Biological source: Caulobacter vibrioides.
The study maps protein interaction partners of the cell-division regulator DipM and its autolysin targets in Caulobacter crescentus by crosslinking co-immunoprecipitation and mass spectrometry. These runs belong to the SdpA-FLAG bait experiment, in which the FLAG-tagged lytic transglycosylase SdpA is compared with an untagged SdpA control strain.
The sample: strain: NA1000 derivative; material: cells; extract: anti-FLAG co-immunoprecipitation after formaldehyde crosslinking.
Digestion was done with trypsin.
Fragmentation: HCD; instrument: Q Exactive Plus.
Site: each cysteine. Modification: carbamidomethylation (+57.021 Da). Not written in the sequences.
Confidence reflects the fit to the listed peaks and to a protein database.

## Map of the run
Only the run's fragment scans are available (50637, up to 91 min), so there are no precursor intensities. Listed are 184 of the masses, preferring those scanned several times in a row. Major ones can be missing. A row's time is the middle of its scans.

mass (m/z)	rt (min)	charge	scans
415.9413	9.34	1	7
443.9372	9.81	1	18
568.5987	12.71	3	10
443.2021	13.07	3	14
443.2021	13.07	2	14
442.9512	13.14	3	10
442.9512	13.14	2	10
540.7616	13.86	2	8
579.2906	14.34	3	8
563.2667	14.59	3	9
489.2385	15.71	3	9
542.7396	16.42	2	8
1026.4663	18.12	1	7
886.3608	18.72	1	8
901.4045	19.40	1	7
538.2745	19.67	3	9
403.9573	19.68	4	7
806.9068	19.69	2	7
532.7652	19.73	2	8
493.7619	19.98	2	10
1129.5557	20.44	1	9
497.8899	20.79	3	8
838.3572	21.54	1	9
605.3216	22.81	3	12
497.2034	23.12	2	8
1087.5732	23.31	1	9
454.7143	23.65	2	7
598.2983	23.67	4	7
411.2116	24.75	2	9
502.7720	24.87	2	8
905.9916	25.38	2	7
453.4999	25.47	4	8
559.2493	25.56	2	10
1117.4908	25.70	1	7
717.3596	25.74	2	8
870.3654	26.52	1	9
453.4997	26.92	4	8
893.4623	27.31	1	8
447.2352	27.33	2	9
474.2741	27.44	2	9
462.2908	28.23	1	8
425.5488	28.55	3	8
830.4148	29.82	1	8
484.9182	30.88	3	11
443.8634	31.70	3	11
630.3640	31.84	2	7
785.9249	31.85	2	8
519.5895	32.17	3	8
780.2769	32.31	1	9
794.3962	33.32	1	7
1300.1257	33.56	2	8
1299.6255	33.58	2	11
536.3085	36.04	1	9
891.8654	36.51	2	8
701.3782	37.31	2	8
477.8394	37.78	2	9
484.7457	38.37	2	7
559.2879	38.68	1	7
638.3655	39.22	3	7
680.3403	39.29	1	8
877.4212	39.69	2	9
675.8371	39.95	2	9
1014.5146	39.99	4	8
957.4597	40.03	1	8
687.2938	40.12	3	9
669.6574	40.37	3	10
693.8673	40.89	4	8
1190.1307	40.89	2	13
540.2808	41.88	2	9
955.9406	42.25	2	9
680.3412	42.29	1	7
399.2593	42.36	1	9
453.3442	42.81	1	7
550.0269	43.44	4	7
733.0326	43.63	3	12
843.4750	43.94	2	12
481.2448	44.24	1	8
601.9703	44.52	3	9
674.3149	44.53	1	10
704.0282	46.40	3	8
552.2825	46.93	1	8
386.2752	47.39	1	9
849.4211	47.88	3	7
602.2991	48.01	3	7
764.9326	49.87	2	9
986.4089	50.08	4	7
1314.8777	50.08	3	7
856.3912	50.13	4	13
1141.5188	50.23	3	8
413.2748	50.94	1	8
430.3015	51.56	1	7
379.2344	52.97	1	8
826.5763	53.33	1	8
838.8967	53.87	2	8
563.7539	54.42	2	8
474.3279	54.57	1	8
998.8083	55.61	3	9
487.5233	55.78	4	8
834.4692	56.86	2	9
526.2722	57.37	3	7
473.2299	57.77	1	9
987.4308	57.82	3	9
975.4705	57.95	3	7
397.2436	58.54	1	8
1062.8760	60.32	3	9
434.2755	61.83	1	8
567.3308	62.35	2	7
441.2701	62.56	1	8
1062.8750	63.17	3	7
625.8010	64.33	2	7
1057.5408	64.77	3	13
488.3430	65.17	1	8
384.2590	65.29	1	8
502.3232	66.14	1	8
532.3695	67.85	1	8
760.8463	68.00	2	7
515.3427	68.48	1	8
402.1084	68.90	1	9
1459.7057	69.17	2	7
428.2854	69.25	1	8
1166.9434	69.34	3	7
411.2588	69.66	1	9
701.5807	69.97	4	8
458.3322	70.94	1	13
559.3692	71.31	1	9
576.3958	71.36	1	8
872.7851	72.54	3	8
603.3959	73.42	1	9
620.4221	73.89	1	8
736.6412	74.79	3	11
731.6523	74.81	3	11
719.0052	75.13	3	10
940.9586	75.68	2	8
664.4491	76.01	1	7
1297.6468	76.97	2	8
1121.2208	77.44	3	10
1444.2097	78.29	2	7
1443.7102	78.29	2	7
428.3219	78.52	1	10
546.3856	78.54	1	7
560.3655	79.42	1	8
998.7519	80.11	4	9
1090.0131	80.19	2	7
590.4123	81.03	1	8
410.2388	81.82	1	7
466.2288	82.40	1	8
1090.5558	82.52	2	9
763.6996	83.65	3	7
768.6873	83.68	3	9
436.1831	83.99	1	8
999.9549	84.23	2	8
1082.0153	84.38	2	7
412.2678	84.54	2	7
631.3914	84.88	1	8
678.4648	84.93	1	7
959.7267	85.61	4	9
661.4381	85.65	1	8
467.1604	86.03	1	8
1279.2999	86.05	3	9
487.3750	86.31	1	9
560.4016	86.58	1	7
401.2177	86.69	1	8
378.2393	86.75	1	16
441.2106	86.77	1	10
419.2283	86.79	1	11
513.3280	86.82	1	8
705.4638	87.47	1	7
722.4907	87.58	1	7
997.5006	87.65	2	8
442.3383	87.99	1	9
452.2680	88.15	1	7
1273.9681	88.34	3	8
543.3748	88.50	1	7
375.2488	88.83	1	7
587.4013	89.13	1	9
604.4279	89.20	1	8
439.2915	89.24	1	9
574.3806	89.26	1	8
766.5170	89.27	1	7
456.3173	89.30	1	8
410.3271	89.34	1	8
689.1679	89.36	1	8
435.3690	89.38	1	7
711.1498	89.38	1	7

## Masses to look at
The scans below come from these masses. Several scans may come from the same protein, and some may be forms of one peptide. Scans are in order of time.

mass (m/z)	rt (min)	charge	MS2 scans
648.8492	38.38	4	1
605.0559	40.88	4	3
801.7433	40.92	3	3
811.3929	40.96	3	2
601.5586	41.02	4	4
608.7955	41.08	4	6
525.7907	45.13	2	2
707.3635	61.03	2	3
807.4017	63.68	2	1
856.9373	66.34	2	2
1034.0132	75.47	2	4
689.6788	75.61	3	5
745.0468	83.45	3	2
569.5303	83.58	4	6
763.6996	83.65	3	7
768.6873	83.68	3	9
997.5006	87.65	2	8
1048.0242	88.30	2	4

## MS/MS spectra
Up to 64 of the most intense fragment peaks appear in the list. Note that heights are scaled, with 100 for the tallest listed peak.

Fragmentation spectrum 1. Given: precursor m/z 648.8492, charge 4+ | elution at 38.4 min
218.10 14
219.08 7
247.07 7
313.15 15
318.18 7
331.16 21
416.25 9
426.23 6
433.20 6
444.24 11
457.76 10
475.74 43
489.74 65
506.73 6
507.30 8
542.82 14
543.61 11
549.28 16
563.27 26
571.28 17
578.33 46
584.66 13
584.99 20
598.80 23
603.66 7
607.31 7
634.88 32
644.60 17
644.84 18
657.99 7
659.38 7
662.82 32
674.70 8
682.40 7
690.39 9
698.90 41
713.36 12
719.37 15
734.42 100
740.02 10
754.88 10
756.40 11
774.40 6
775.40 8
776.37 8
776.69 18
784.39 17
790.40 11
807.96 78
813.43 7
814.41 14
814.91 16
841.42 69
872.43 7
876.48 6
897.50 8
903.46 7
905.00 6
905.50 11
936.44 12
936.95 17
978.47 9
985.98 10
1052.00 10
Call: LRDADAAAGHFAQIAAVGASPITRGR
Confidence: 0.90
Assignments:
b_6-NH3²⁺: 313.15
y_9²⁺: 457.76
b_10²⁺: 489.74
y_10²⁺: 507.30
y_11²⁺: 542.82
b_11²⁺: 563.27
b_5: 571.28
y_12²⁺: 578.33
y_17³⁺: 584.66
y_17³⁺ iso1: 584.99
b_12²⁺: 598.80
y_18³⁺: 603.66
y_13²⁺: 634.88
p-NH3⁴⁺: 644.60
p-NH3⁴⁺ iso1: 644.84
b_13²⁺: 662.82
y_21³⁺: 674.70
y_6-NH3: 682.40
y_14-NH3²⁺: 690.39
y_14²⁺: 698.90
b_7: 713.36
b_14²⁺: 719.37
y_15²⁺: 734.42
b_15²⁺: 754.88
a_8: 756.40
b_8: 784.39
b_16²⁺: 790.40
y_16²⁺: 807.96
b_9: 841.42
y_17²⁺: 876.48
y_9-NH3: 897.50
y_18²⁺: 905.00
y_18²⁺ iso1: 905.50
b_10: 978.47

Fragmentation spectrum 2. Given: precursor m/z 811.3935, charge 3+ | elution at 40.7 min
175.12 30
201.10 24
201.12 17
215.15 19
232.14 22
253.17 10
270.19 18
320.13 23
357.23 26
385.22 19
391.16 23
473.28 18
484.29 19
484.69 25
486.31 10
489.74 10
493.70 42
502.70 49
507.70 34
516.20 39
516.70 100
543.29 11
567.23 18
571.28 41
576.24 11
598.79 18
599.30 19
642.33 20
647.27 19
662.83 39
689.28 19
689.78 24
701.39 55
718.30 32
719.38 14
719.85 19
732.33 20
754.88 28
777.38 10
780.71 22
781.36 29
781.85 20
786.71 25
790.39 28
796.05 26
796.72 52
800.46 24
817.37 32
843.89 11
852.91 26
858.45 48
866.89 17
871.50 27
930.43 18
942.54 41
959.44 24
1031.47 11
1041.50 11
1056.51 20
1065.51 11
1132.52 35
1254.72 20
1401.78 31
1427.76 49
Call: no confident match

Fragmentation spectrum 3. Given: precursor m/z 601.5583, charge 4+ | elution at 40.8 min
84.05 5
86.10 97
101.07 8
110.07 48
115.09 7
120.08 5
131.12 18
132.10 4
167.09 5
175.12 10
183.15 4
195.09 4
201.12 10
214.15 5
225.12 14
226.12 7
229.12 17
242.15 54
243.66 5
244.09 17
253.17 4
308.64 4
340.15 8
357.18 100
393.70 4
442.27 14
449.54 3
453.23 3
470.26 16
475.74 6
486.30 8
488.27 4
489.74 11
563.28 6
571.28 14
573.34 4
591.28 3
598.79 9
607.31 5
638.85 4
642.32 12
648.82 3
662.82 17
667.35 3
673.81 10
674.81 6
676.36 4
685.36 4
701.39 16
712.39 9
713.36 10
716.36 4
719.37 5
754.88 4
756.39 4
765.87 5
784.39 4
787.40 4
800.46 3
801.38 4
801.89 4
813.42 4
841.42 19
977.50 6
Call: unknown

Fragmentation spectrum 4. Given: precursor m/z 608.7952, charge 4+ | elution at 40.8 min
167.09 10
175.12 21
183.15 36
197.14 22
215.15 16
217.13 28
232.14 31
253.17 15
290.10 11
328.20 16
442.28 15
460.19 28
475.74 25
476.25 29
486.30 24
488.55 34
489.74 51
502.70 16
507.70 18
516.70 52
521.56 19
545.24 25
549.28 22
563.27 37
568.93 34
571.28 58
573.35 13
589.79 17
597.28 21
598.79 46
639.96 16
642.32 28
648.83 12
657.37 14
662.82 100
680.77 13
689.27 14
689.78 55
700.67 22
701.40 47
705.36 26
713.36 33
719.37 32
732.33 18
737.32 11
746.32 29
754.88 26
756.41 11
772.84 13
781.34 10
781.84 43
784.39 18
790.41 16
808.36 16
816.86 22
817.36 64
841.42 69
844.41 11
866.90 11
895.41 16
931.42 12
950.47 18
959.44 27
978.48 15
Call: none found

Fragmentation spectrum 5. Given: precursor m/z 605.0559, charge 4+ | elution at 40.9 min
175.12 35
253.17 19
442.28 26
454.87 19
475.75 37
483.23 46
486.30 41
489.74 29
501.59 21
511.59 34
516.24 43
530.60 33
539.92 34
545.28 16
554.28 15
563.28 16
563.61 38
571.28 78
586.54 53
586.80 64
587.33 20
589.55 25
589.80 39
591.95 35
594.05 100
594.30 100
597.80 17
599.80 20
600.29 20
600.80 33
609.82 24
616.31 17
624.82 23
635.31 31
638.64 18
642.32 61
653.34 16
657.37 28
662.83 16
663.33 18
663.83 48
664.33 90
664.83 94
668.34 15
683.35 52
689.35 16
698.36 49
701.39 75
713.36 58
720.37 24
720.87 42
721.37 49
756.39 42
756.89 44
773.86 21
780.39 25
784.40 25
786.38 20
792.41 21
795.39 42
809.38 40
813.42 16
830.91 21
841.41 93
Call: no confident match

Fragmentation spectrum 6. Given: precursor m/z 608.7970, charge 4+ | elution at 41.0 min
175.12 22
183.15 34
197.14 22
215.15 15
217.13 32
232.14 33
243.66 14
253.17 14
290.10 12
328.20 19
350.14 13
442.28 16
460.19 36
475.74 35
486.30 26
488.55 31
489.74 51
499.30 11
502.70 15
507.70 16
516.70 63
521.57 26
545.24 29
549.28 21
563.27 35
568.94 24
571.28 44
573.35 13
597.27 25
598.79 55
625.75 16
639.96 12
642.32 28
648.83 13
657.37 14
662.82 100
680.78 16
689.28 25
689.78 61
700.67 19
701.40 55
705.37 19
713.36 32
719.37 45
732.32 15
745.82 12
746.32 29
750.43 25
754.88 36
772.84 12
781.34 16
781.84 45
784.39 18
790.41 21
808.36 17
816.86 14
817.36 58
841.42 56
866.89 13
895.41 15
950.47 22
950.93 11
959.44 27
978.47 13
Call: none found

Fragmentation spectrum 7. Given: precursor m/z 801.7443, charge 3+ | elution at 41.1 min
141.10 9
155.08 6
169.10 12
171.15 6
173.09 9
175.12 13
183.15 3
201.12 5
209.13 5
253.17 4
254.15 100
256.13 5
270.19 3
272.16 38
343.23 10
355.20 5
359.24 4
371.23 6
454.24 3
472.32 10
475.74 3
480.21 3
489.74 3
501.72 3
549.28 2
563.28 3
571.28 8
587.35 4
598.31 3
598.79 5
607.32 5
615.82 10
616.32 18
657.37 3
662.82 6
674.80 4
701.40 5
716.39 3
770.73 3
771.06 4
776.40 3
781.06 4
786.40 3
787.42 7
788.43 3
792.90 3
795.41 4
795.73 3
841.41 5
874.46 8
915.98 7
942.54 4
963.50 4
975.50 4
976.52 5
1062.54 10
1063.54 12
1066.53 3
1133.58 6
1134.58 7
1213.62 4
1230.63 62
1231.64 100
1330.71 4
Call: unidentified

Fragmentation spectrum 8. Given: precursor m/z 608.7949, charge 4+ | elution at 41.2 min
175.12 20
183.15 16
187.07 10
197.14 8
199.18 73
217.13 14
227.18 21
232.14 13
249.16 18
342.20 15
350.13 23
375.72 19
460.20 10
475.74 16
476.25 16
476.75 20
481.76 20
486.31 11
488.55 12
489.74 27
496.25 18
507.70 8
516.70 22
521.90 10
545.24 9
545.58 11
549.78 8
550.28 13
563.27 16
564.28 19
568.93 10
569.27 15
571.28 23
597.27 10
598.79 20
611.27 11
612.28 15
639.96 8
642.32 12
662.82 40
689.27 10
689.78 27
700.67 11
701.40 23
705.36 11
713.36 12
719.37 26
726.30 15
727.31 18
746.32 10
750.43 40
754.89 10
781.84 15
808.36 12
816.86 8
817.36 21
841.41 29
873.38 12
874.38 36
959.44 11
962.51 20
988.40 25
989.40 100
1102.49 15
Call: none found

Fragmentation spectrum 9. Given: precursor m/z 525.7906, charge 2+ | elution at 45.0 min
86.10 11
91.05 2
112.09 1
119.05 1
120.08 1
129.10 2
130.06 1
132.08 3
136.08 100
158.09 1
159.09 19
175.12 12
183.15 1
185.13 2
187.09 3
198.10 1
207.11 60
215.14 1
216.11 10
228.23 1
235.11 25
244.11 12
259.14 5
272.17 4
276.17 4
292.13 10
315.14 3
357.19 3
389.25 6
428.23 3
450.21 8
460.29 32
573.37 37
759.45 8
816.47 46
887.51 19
Call: YAGWIALTR
Confidence: 0.99
Assignments:
immonium L/I: 86.10
immonium R-NH3: 112.09
immonium Y: 136.08
y_1-NH3: 158.09
immonium W: 159.09
y_1: 175.12
IA internal: 185.13
a_2: 207.11
LT internal: 215.14
GW-CO internal: 216.11
b_2: 235.11
GW internal: 244.11
y_2-NH3: 259.14
y_2: 276.17
b_3: 292.13
AGW internal: 315.14
GWI internal: 357.19
y_3: 389.25
AGWI internal: 428.23
y_4: 460.29
y_5: 573.37
y_6: 759.45
y_7: 816.47
y_8: 887.51

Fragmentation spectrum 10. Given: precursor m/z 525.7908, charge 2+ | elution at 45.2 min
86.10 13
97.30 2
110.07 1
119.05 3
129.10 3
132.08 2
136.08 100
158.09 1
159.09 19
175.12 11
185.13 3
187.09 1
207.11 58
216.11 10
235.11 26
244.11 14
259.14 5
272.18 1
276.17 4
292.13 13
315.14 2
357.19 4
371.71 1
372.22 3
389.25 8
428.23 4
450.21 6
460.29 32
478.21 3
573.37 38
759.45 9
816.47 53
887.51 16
Same precursor as scan 9 and at about the same time. Recurring here: scan 9's y_1, y_2, y_3, y_4, y_5, y_6, y_7 and y_8.
Call: YAGWIALTR
Confidence: 0.99
Assignments:
immonium L/I: 86.10
immonium Y: 136.08
y_1-NH3: 158.09
immonium W: 159.09
y_1: 175.12
IA internal: 185.13
a_2: 207.11
GW-CO internal: 216.11
b_2: 235.11
GW internal: 244.11
y_2-NH3: 259.14
y_2: 276.17
b_3: 292.13
AGW internal: 315.14
GWI internal: 357.19
y_6-NH3²⁺: 371.71
y_3-NH3: 372.22
y_3: 389.25
AGWI internal: 428.23
a_4: 450.21
y_4: 460.29
b_4: 478.21
y_5: 573.37
y_6: 759.45
y_7: 816.47
y_8: 887.51

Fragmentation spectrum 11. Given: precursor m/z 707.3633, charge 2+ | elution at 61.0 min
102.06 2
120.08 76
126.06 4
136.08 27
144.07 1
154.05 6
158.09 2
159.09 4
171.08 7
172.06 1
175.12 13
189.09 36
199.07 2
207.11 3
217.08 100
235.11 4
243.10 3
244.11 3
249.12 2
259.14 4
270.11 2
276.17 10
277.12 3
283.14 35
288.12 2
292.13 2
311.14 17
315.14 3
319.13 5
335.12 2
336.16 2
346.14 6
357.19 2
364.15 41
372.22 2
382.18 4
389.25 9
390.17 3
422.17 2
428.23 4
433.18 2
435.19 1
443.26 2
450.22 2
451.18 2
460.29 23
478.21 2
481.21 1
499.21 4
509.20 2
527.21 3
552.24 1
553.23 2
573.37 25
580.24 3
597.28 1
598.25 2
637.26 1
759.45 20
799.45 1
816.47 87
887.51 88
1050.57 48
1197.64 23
Against scan 10, this peptide measures about 363.14 Da heavier. Shared peaks include scan 10's y_1, y_2, y_3, y_4, y_5, y_6, y_7 and y_8. Shifted by that mass: scan 10's b_2 to 598.25 (b_5 here).
Call: SEFYAGWIALTR
Confidence: 0.99
Assignments:
immonium E: 102.06
immonium F: 120.08
immonium Y: 136.08
y_1-NH3: 158.09
immonium W: 159.09
y_1: 175.12
a_2: 189.09
b_2-H2O: 199.07
YA-CO internal: 207.11
b_2: 217.08
YA internal: 235.11
GW internal: 244.11
EF-CO internal: 249.12
y_2-NH3: 259.14
y_2: 276.17
EF internal: 277.12
FY-CO internal: 283.14
YAG internal: 292.13
FY internal: 311.14
AGW internal: 315.14
a_3: 336.16
b_3-H2O: 346.14
GWI internal: 357.19
b_3: 364.15
y_3-NH3: 372.22
FYA internal: 382.18
y_3: 389.25
AGWI internal: 428.23
y_4-NH3: 443.26
y_4: 460.29
YAGW internal: 478.21
b_4-H2O: 509.20
b_4: 527.21
y_5: 573.37
b_5-H2O: 580.24
b_5: 598.25
b_6-H2O: 637.26
y_6: 759.45
y_7-NH3: 799.45
y_7: 816.47
y_8: 887.51
y_9: 1050.57
y_10: 1197.64

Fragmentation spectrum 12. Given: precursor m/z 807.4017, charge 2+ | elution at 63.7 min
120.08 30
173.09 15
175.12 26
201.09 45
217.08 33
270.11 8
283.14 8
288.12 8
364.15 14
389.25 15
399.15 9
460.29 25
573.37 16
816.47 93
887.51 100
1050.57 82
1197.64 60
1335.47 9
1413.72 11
Relative to scan 11, the neutral mass is about 200.08 Da heavier. Recurring here: scan 11's y_1, y_3, y_4, y_5, y_7, y_8, y_9 and y_10.
Call: AESEFYAGWIALTR
Confidence: 0.99
Assignments:
immonium F: 120.08
a_2: 173.09
y_1: 175.12
b_2: 201.09
ES internal: 217.08
b_3-H2O: 270.11
b_3: 288.12
SEF internal: 364.15
y_3: 389.25
b_4-H2O: 399.15
y_4: 460.29
y_5: 573.37
y_7: 816.47
y_8: 887.51
y_9: 1050.57
y_10: 1197.64
y_12: 1413.72

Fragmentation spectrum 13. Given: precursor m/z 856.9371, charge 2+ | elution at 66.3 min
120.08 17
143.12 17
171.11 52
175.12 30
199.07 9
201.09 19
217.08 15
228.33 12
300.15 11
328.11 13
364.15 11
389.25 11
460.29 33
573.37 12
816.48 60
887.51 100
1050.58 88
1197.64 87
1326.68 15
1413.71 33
Relative to scan 12, the neutral mass is about 99.07 Da heavier. Shared peaks include that scan's y_3, y_4, y_5, y_7, y_8, y_9, y_10 and y_12. Shifted by that mass: scan 12's b_2 to 300.15 (b_3 here).
Call: VAESEFYAGWIALTR
Confidence: 0.99
Assignments:
immonium F: 120.08
a_2: 143.12
b_2: 171.11
y_1: 175.12
ES-H2O internal: 199.07
AE internal: 201.09
ES internal: 217.08
b_3: 300.15
SEF internal: 364.15
y_3: 389.25
y_4: 460.29
y_5: 573.37
y_7: 816.48
y_8: 887.51
y_9: 1050.58
y_10: 1197.64
y_11: 1326.68
y_12: 1413.71

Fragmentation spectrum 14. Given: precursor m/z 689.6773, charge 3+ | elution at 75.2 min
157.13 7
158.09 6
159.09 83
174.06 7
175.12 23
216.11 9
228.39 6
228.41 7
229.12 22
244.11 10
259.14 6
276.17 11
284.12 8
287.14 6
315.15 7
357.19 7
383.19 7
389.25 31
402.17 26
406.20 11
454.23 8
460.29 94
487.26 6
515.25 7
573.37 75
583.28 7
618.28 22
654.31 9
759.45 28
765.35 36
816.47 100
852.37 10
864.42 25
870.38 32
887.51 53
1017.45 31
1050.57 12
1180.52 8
Relative to scan 13, the neutral mass is about 354.15 Da heavier. The peaks in common include scan 13's y_1, y_3, y_4, y_5, y_7, y_8 and y_9. Shifted by that mass: scan 13's b_3 to 654.31 (b_7 here).
Call: APADVAESEFYAGWIALTR
Confidence: 0.99
Assignments:
y_1-NH3: 158.09
immonium W: 159.09
y_1: 175.12
GW-CO internal: 216.11
GW internal: 244.11
y_2-NH3: 259.14
y_2: 276.17
PAD internal: 284.12
AGW internal: 315.15
GWI internal: 357.19
PADV internal: 383.19
y_3: 389.25
b_5: 454.23
y_4: 460.29
y_5: 573.37
PADVAE internal: 583.28
b_7: 654.31
y_6: 759.45
y_7: 816.47
b_9-H2O: 852.37
b_9: 870.38
y_8: 887.51
b_10: 1017.45
y_9: 1050.57
b_11: 1180.52

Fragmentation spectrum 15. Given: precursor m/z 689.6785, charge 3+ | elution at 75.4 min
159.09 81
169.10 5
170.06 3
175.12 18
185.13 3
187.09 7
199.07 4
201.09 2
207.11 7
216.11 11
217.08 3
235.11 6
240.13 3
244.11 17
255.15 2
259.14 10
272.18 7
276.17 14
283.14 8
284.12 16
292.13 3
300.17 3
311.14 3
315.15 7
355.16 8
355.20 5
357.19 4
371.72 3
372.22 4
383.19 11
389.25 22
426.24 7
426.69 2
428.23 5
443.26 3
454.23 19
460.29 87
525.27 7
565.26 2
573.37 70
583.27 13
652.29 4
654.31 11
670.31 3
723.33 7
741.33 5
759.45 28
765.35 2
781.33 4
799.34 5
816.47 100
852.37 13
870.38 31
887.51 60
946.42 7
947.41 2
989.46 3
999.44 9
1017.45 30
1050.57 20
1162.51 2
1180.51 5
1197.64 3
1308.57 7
Same precursor as scan 14 and at about the same time. Shared peaks include scan 14's y_2, y_3, y_4, y_5, y_6, y_7, y_8 and y_9.
Call: APADVAESEFYAGWIALTR
Confidence: 0.99
Assignments:
immonium W: 159.09
b_2: 169.10
y_1: 175.12
IA internal: 185.13
ES-H2O internal: 199.07
AE internal: 201.09
YA-CO internal: 207.11
GW-CO internal: 216.11
ES internal: 217.08
YA internal: 235.11
b_3: 240.13
GW internal: 244.11
y_2-NH3: 259.14
WI-CO internal: 272.18
y_2: 276.17
FY-CO internal: 283.14
PAD internal: 284.12
YAG internal: 292.13
WI internal: 300.17
FY internal: 311.14
AGW internal: 315.15
b_4: 355.16
GWI internal: 357.19
y_6-NH3²⁺: 371.72
y_3-NH3: 372.22
PADV internal: 383.19
y_3: 389.25
a_5: 426.24
AGWI internal: 428.23
y_4-NH3: 443.26
b_5: 454.23
y_4: 460.29
b_6: 525.27
y_5: 573.37
PADVAE internal: 583.27
b_7: 654.31
b_8-H2O: 723.33
b_8: 741.33
y_6: 759.45
y_7: 816.47
b_9-H2O: 852.37
b_9: 870.38
y_8: 887.51
a_10: 989.46
b_10-H2O: 999.44
b_10: 1017.45
y_9: 1050.57
b_11: 1180.51
y_10: 1197.64
b_13: 1308.57

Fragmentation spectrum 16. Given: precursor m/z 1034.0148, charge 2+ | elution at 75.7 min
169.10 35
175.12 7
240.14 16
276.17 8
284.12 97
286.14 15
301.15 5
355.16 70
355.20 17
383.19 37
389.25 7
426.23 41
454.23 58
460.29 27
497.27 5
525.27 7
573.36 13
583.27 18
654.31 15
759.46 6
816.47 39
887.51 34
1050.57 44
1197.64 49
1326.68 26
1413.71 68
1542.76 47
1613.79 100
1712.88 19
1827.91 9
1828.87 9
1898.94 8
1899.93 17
The same neutral mass as scan 15, at another charge and at about the same time. Recurring here: that scan's y_3, y_4, y_5, y_6, y_7, y_8, y_9 and y_10.
Call: APADVAESEFYAGWIALTR
Confidence: 0.99
Assignments:
b_2: 169.10
y_1: 175.12
b_3: 240.14
y_2: 276.17
PAD internal: 284.12
ADV internal: 286.14
b_4: 355.16
PADV internal: 383.19
y_3: 389.25
a_5: 426.23
b_5: 454.23
y_4: 460.29
b_6: 525.27
y_5: 573.36
PADVAE internal: 583.27
b_7: 654.31
y_6: 759.46
y_7: 816.47
y_8: 887.51
y_9: 1050.57
y_10: 1197.64
y_11: 1326.68
y_12: 1413.71
y_13: 1542.76
y_14: 1613.79
y_15: 1712.88
y_16: 1827.91
y_17: 1898.94
y_17 iso1: 1899.93

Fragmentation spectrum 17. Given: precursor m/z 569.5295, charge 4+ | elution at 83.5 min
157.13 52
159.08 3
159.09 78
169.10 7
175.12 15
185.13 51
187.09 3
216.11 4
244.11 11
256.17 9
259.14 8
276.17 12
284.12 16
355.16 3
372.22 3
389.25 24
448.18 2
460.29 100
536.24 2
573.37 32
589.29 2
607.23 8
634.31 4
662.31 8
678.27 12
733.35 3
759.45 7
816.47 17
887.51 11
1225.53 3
Against scan 16, this peptide measures about 208.07 Da heavier. The peaks in common include that scan's y_1, y_2, y_3, y_4, y_5, y_6, y_7 and y_8. Shifted by that mass: scan 16's b_5 to 662.31 (b_7 here), b_6 to 733.35 (b_8 here).
Call: ALAPADVAESEFYAGWIALTR plus an aluminium ion in place of three protons (+23.958 Da), site not determined
Confidence: 0.90
Assignments:
a_2: 157.13
immonium W: 159.09
AP internal: 169.10
y_1: 175.12
b_2: 185.13
GW-CO internal: 216.11
GW internal: 244.11
b_3: 256.17
y_2-NH3: 259.14
y_2: 276.17
y_3-NH3: 372.22
y_3: 389.25
y_4: 460.29
y_5: 573.37
PAD(al)VAE internal: 607.23
a_7: 634.31
b_7: 662.31
b_8: 733.35
y_6: 759.45
y_7: 816.47
y_8: 887.51
b_12: 1225.53

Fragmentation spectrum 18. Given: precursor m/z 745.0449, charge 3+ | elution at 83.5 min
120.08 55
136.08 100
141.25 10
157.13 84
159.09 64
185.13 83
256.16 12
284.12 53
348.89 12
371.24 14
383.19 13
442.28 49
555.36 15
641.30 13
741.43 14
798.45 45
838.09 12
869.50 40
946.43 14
Call: ALAPADVAESEFYAGWIALT(-h2o)R
Confidence: 0.40
Close rivals: other [0.60]
Assignments:
immonium F: 120.08
immonium Y: 136.08
a_2: 157.13
immonium W: 159.09
b_2: 185.13
b_3: 256.16
PAD internal: 284.12
y_3: 371.24
PADV internal: 383.19
y_4: 442.28
y_5: 555.36
y_6: 741.43
y_7: 798.45
y_8: 869.50

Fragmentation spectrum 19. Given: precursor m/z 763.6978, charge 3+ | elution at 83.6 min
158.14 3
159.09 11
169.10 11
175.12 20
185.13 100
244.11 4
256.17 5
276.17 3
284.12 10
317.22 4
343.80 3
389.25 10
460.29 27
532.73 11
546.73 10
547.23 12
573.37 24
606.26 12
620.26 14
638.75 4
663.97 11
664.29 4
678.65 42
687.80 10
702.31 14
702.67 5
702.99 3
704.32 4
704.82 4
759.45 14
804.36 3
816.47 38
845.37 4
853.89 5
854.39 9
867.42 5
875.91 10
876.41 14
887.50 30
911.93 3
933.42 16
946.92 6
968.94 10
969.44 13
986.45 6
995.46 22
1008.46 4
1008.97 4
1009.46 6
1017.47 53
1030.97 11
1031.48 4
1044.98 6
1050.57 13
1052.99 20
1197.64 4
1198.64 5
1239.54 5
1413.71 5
Relative to scan 17, this peptide measures about 13.98 Da heavier. Shared peaks include scan 17's y_1, y_2, y_3, y_4, y_5, y_6, y_7 and y_8.
Call: ALAPADVAESEFYAGWIALTR + a calcium ion in place of two protons (+37.947 Da) (site open)
Confidence: 0.90
Assignments:
immonium W: 159.09
AP internal: 169.10
y_1: 175.12
b_2: 185.13
GW internal: 244.11
b_3: 256.17
y_2: 276.17
PAD internal: 284.12
y_3: 389.25
y_4: 460.29
y_5: 573.37
y_18³⁺: 678.65
y_6: 759.45
y_7: 816.47
y_15²⁺: 875.91
y_15²⁺ iso1: 876.41
y_8: 887.50
y_16²⁺: 933.42
y_17²⁺: 968.94
y_17²⁺ iso1: 969.44
y_18-H2O²⁺: 1008.46
y_18²⁺: 1017.47
y_9: 1050.57
y_19²⁺: 1052.99
y_10: 1197.64
y_10 iso1: 1198.64
y_12: 1413.71

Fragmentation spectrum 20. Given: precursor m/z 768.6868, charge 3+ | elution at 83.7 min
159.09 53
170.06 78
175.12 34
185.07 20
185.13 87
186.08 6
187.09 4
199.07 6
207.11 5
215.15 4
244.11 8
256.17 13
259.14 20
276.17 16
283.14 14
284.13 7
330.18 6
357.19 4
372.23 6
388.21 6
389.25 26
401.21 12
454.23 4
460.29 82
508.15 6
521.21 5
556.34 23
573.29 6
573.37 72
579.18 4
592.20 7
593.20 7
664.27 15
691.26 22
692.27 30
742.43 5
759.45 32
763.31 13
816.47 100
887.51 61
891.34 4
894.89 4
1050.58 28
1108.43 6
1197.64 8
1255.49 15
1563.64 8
Against scan 19, the neutral mass is about 14.97 Da heavier. Recurring here: scan 19's y_3, y_4, y_5, y_6, y_7, y_8, y_9 and y_10.
Call: ALAPADVAESEFYAGWIALTR with an iron(III) ion in place of three protons (+52.911 Da); the site is not settled
Confidence: 0.90
Assignments:
immonium W: 159.09
y_1: 175.12
b_2: 185.13
GW internal: 244.11
b_3: 256.17
y_2-NH3: 259.14
y_2: 276.17
GWI internal: 357.19
y_3-NH3: 372.23
y_3: 389.25
y_4: 460.29
y_5-NH3: 556.34
y_5: 573.37
b_6: 592.20
b_7: 691.26
y_6-NH3: 742.43
y_6: 759.45
y_7: 816.47
y_8: 887.51
b_9: 891.34
y_9: 1050.58
y_10: 1197.64

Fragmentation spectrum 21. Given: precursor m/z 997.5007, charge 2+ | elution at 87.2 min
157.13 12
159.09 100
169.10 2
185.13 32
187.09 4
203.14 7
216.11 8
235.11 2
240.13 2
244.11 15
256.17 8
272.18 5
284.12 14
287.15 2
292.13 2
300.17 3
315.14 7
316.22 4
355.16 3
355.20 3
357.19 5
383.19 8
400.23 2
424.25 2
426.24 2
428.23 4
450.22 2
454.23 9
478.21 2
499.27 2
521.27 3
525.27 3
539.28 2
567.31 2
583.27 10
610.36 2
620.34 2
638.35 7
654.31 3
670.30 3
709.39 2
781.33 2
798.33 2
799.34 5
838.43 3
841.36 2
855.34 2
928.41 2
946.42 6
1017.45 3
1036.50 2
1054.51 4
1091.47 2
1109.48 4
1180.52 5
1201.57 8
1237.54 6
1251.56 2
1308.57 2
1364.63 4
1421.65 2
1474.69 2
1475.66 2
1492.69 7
Call: ALAPADVAESEFYAGWIAL
Confidence: 0.99
Assignments:
a_2: 157.13
immonium W: 159.09
AP internal: 169.10
b_2: 185.13
y_2: 203.14
GW-CO internal: 216.11
YA internal: 235.11
APA internal: 240.13
GW internal: 244.11
b_3: 256.17
WI-CO internal: 272.18
PAD internal: 284.12
YAG internal: 292.13
WI internal: 300.17
AGW internal: 315.14
y_3: 316.22
APAD internal: 355.16
GWI internal: 357.19
PADV internal: 383.19
b_5: 424.25
AGWI internal: 428.23
PADVA internal: 454.23
YAGW internal: 478.21
b_6-H2O: 521.27
b_6: 539.28
PADVAE internal: 583.27
a_7: 610.36
b_7-H2O: 620.34
b_7: 638.35
b_8: 709.39
b_9: 838.43
b_11-H2O: 1036.50
b_11: 1054.51
b_12: 1201.57
b_13: 1364.63
b_15-H2O: 1474.69
b_15: 1492.69

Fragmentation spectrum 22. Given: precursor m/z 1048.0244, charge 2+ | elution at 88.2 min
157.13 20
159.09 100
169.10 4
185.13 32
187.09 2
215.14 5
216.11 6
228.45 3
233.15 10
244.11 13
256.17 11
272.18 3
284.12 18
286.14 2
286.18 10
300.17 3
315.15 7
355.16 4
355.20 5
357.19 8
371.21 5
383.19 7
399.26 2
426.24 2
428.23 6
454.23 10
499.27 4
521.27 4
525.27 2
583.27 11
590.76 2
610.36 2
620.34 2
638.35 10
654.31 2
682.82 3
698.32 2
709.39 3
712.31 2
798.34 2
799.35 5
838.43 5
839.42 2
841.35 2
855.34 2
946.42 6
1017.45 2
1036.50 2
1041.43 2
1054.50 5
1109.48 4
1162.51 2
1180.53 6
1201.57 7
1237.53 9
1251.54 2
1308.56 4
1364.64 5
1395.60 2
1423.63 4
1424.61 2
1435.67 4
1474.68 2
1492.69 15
Compared with scan 21, the neutral mass is about 101.05 Da heavier. The peaks in common include that scan's b_3, b_7, b_8, b_9, b_11, b_12, b_13 and b_15.
Call: ALAPADVAESEFYAGWIALT
Confidence: 0.99
Assignments:
a_2: 157.13
immonium W: 159.09
AP internal: 169.10
b_2: 185.13
y_2-H2O: 215.14
GW-CO internal: 216.11
y_2: 233.15
GW internal: 244.11
b_3: 256.17
WI-CO internal: 272.18
PAD internal: 284.12
ADV internal: 286.14
y_3-H2O: 286.18
WI internal: 300.17
AGW internal: 315.15
APAD internal: 355.16
GWI internal: 357.19
WIA internal: 371.21
PADV internal: 383.19
y_4-H2O: 399.26
AGWI internal: 428.23
PADVA internal: 454.23
b_6-H2O: 521.27
PADVAE internal: 583.27
a_7: 610.36
b_7-H2O: 620.34
b_7: 638.35
b_8: 709.39
b_9: 838.43
b_11-H2O: 1036.50
b_11: 1054.50
b_12: 1201.57
b_13: 1364.64
b_14: 1435.67
b_15-H2O: 1474.68
b_15: 1492.69

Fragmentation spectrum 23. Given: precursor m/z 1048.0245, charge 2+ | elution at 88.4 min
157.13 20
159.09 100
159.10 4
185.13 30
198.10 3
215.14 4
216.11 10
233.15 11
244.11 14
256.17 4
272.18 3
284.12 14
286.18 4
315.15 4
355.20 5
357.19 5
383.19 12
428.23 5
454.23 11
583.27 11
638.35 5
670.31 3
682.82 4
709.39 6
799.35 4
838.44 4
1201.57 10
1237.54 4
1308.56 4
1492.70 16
The same precursor as scan 22 and at about the same time. Recurring here: that scan's b_2, b_3, b_7, b_8, b_9, b_12, b_15 and y_2.
Call: ALAPADVAESEFYAGWIALT
Confidence: 0.90
Assignments:
a_2: 157.13
immonium W: 159.09
b_2: 185.13
y_2-H2O: 215.14
GW-CO internal: 216.11
y_2: 233.15
GW internal: 244.11
b_3: 256.17
PAD internal: 284.12
y_3-H2O: 286.18
AGW internal: 315.15
GWI internal: 357.19
PADV internal: 383.19
AGWI internal: 428.23
PADVA internal: 454.23
PADVAE internal: 583.27
b_7: 638.35
b_8: 709.39
b_9: 838.44
b_12: 1201.57
b_15: 1492.70

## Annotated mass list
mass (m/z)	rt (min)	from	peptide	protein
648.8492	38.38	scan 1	LRDADAAAGHFAQIAAVGASPITRGR	sdpA
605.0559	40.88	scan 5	not assigned	-
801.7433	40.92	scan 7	not assigned	-
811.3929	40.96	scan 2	not assigned	-
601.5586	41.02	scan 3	not assigned	-
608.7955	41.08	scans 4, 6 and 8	not assigned	-
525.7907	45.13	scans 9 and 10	YAGWIALTR	sdpA
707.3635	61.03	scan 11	SEFYAGWIALTR	sdpA
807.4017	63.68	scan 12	AESEFYAGWIALTR	sdpA
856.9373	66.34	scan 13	VAESEFYAGWIALTR	sdpA
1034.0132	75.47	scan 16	APADVAESEFYAGWIALTR	sdpA
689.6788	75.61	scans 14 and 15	APADVAESEFYAGWIALTR	sdpA
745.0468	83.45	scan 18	ALAPADVAESEFYAGWIALT(-h2o)R (only a guess)	sdpA, if the peptide is right
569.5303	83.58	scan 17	ALAPADVAESEFYAGWIALTR and an aluminium ion in place of three protons (+23.958 Da), position not fixed by the fragments	sdpA
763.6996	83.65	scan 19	ALAPADVAESEFYAGWIALTR plus a calcium ion in place of two protons (+37.947 Da), site not determined	sdpA
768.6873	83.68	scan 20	ALAPADVAESEFYAGWIALTR + an iron(III) ion in place of three protons (+52.911 Da) (site open)	sdpA
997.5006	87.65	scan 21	ALAPADVAESEFYAGWIAL	sdpA
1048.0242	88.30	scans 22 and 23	ALAPADVAESEFYAGWIALT	sdpA

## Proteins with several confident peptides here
- Scans 1, 9, 10, 11, 12, 13, 14, 15, 16, 17, 19, 20, 21, 22 and 23: 9 peptides of Soluble lytic murein transglycosylase SdpA (sdpA, A0A0H3C7P1). These scans cover residues 332-378 of its 699 residues. Scan 18 may belong here too.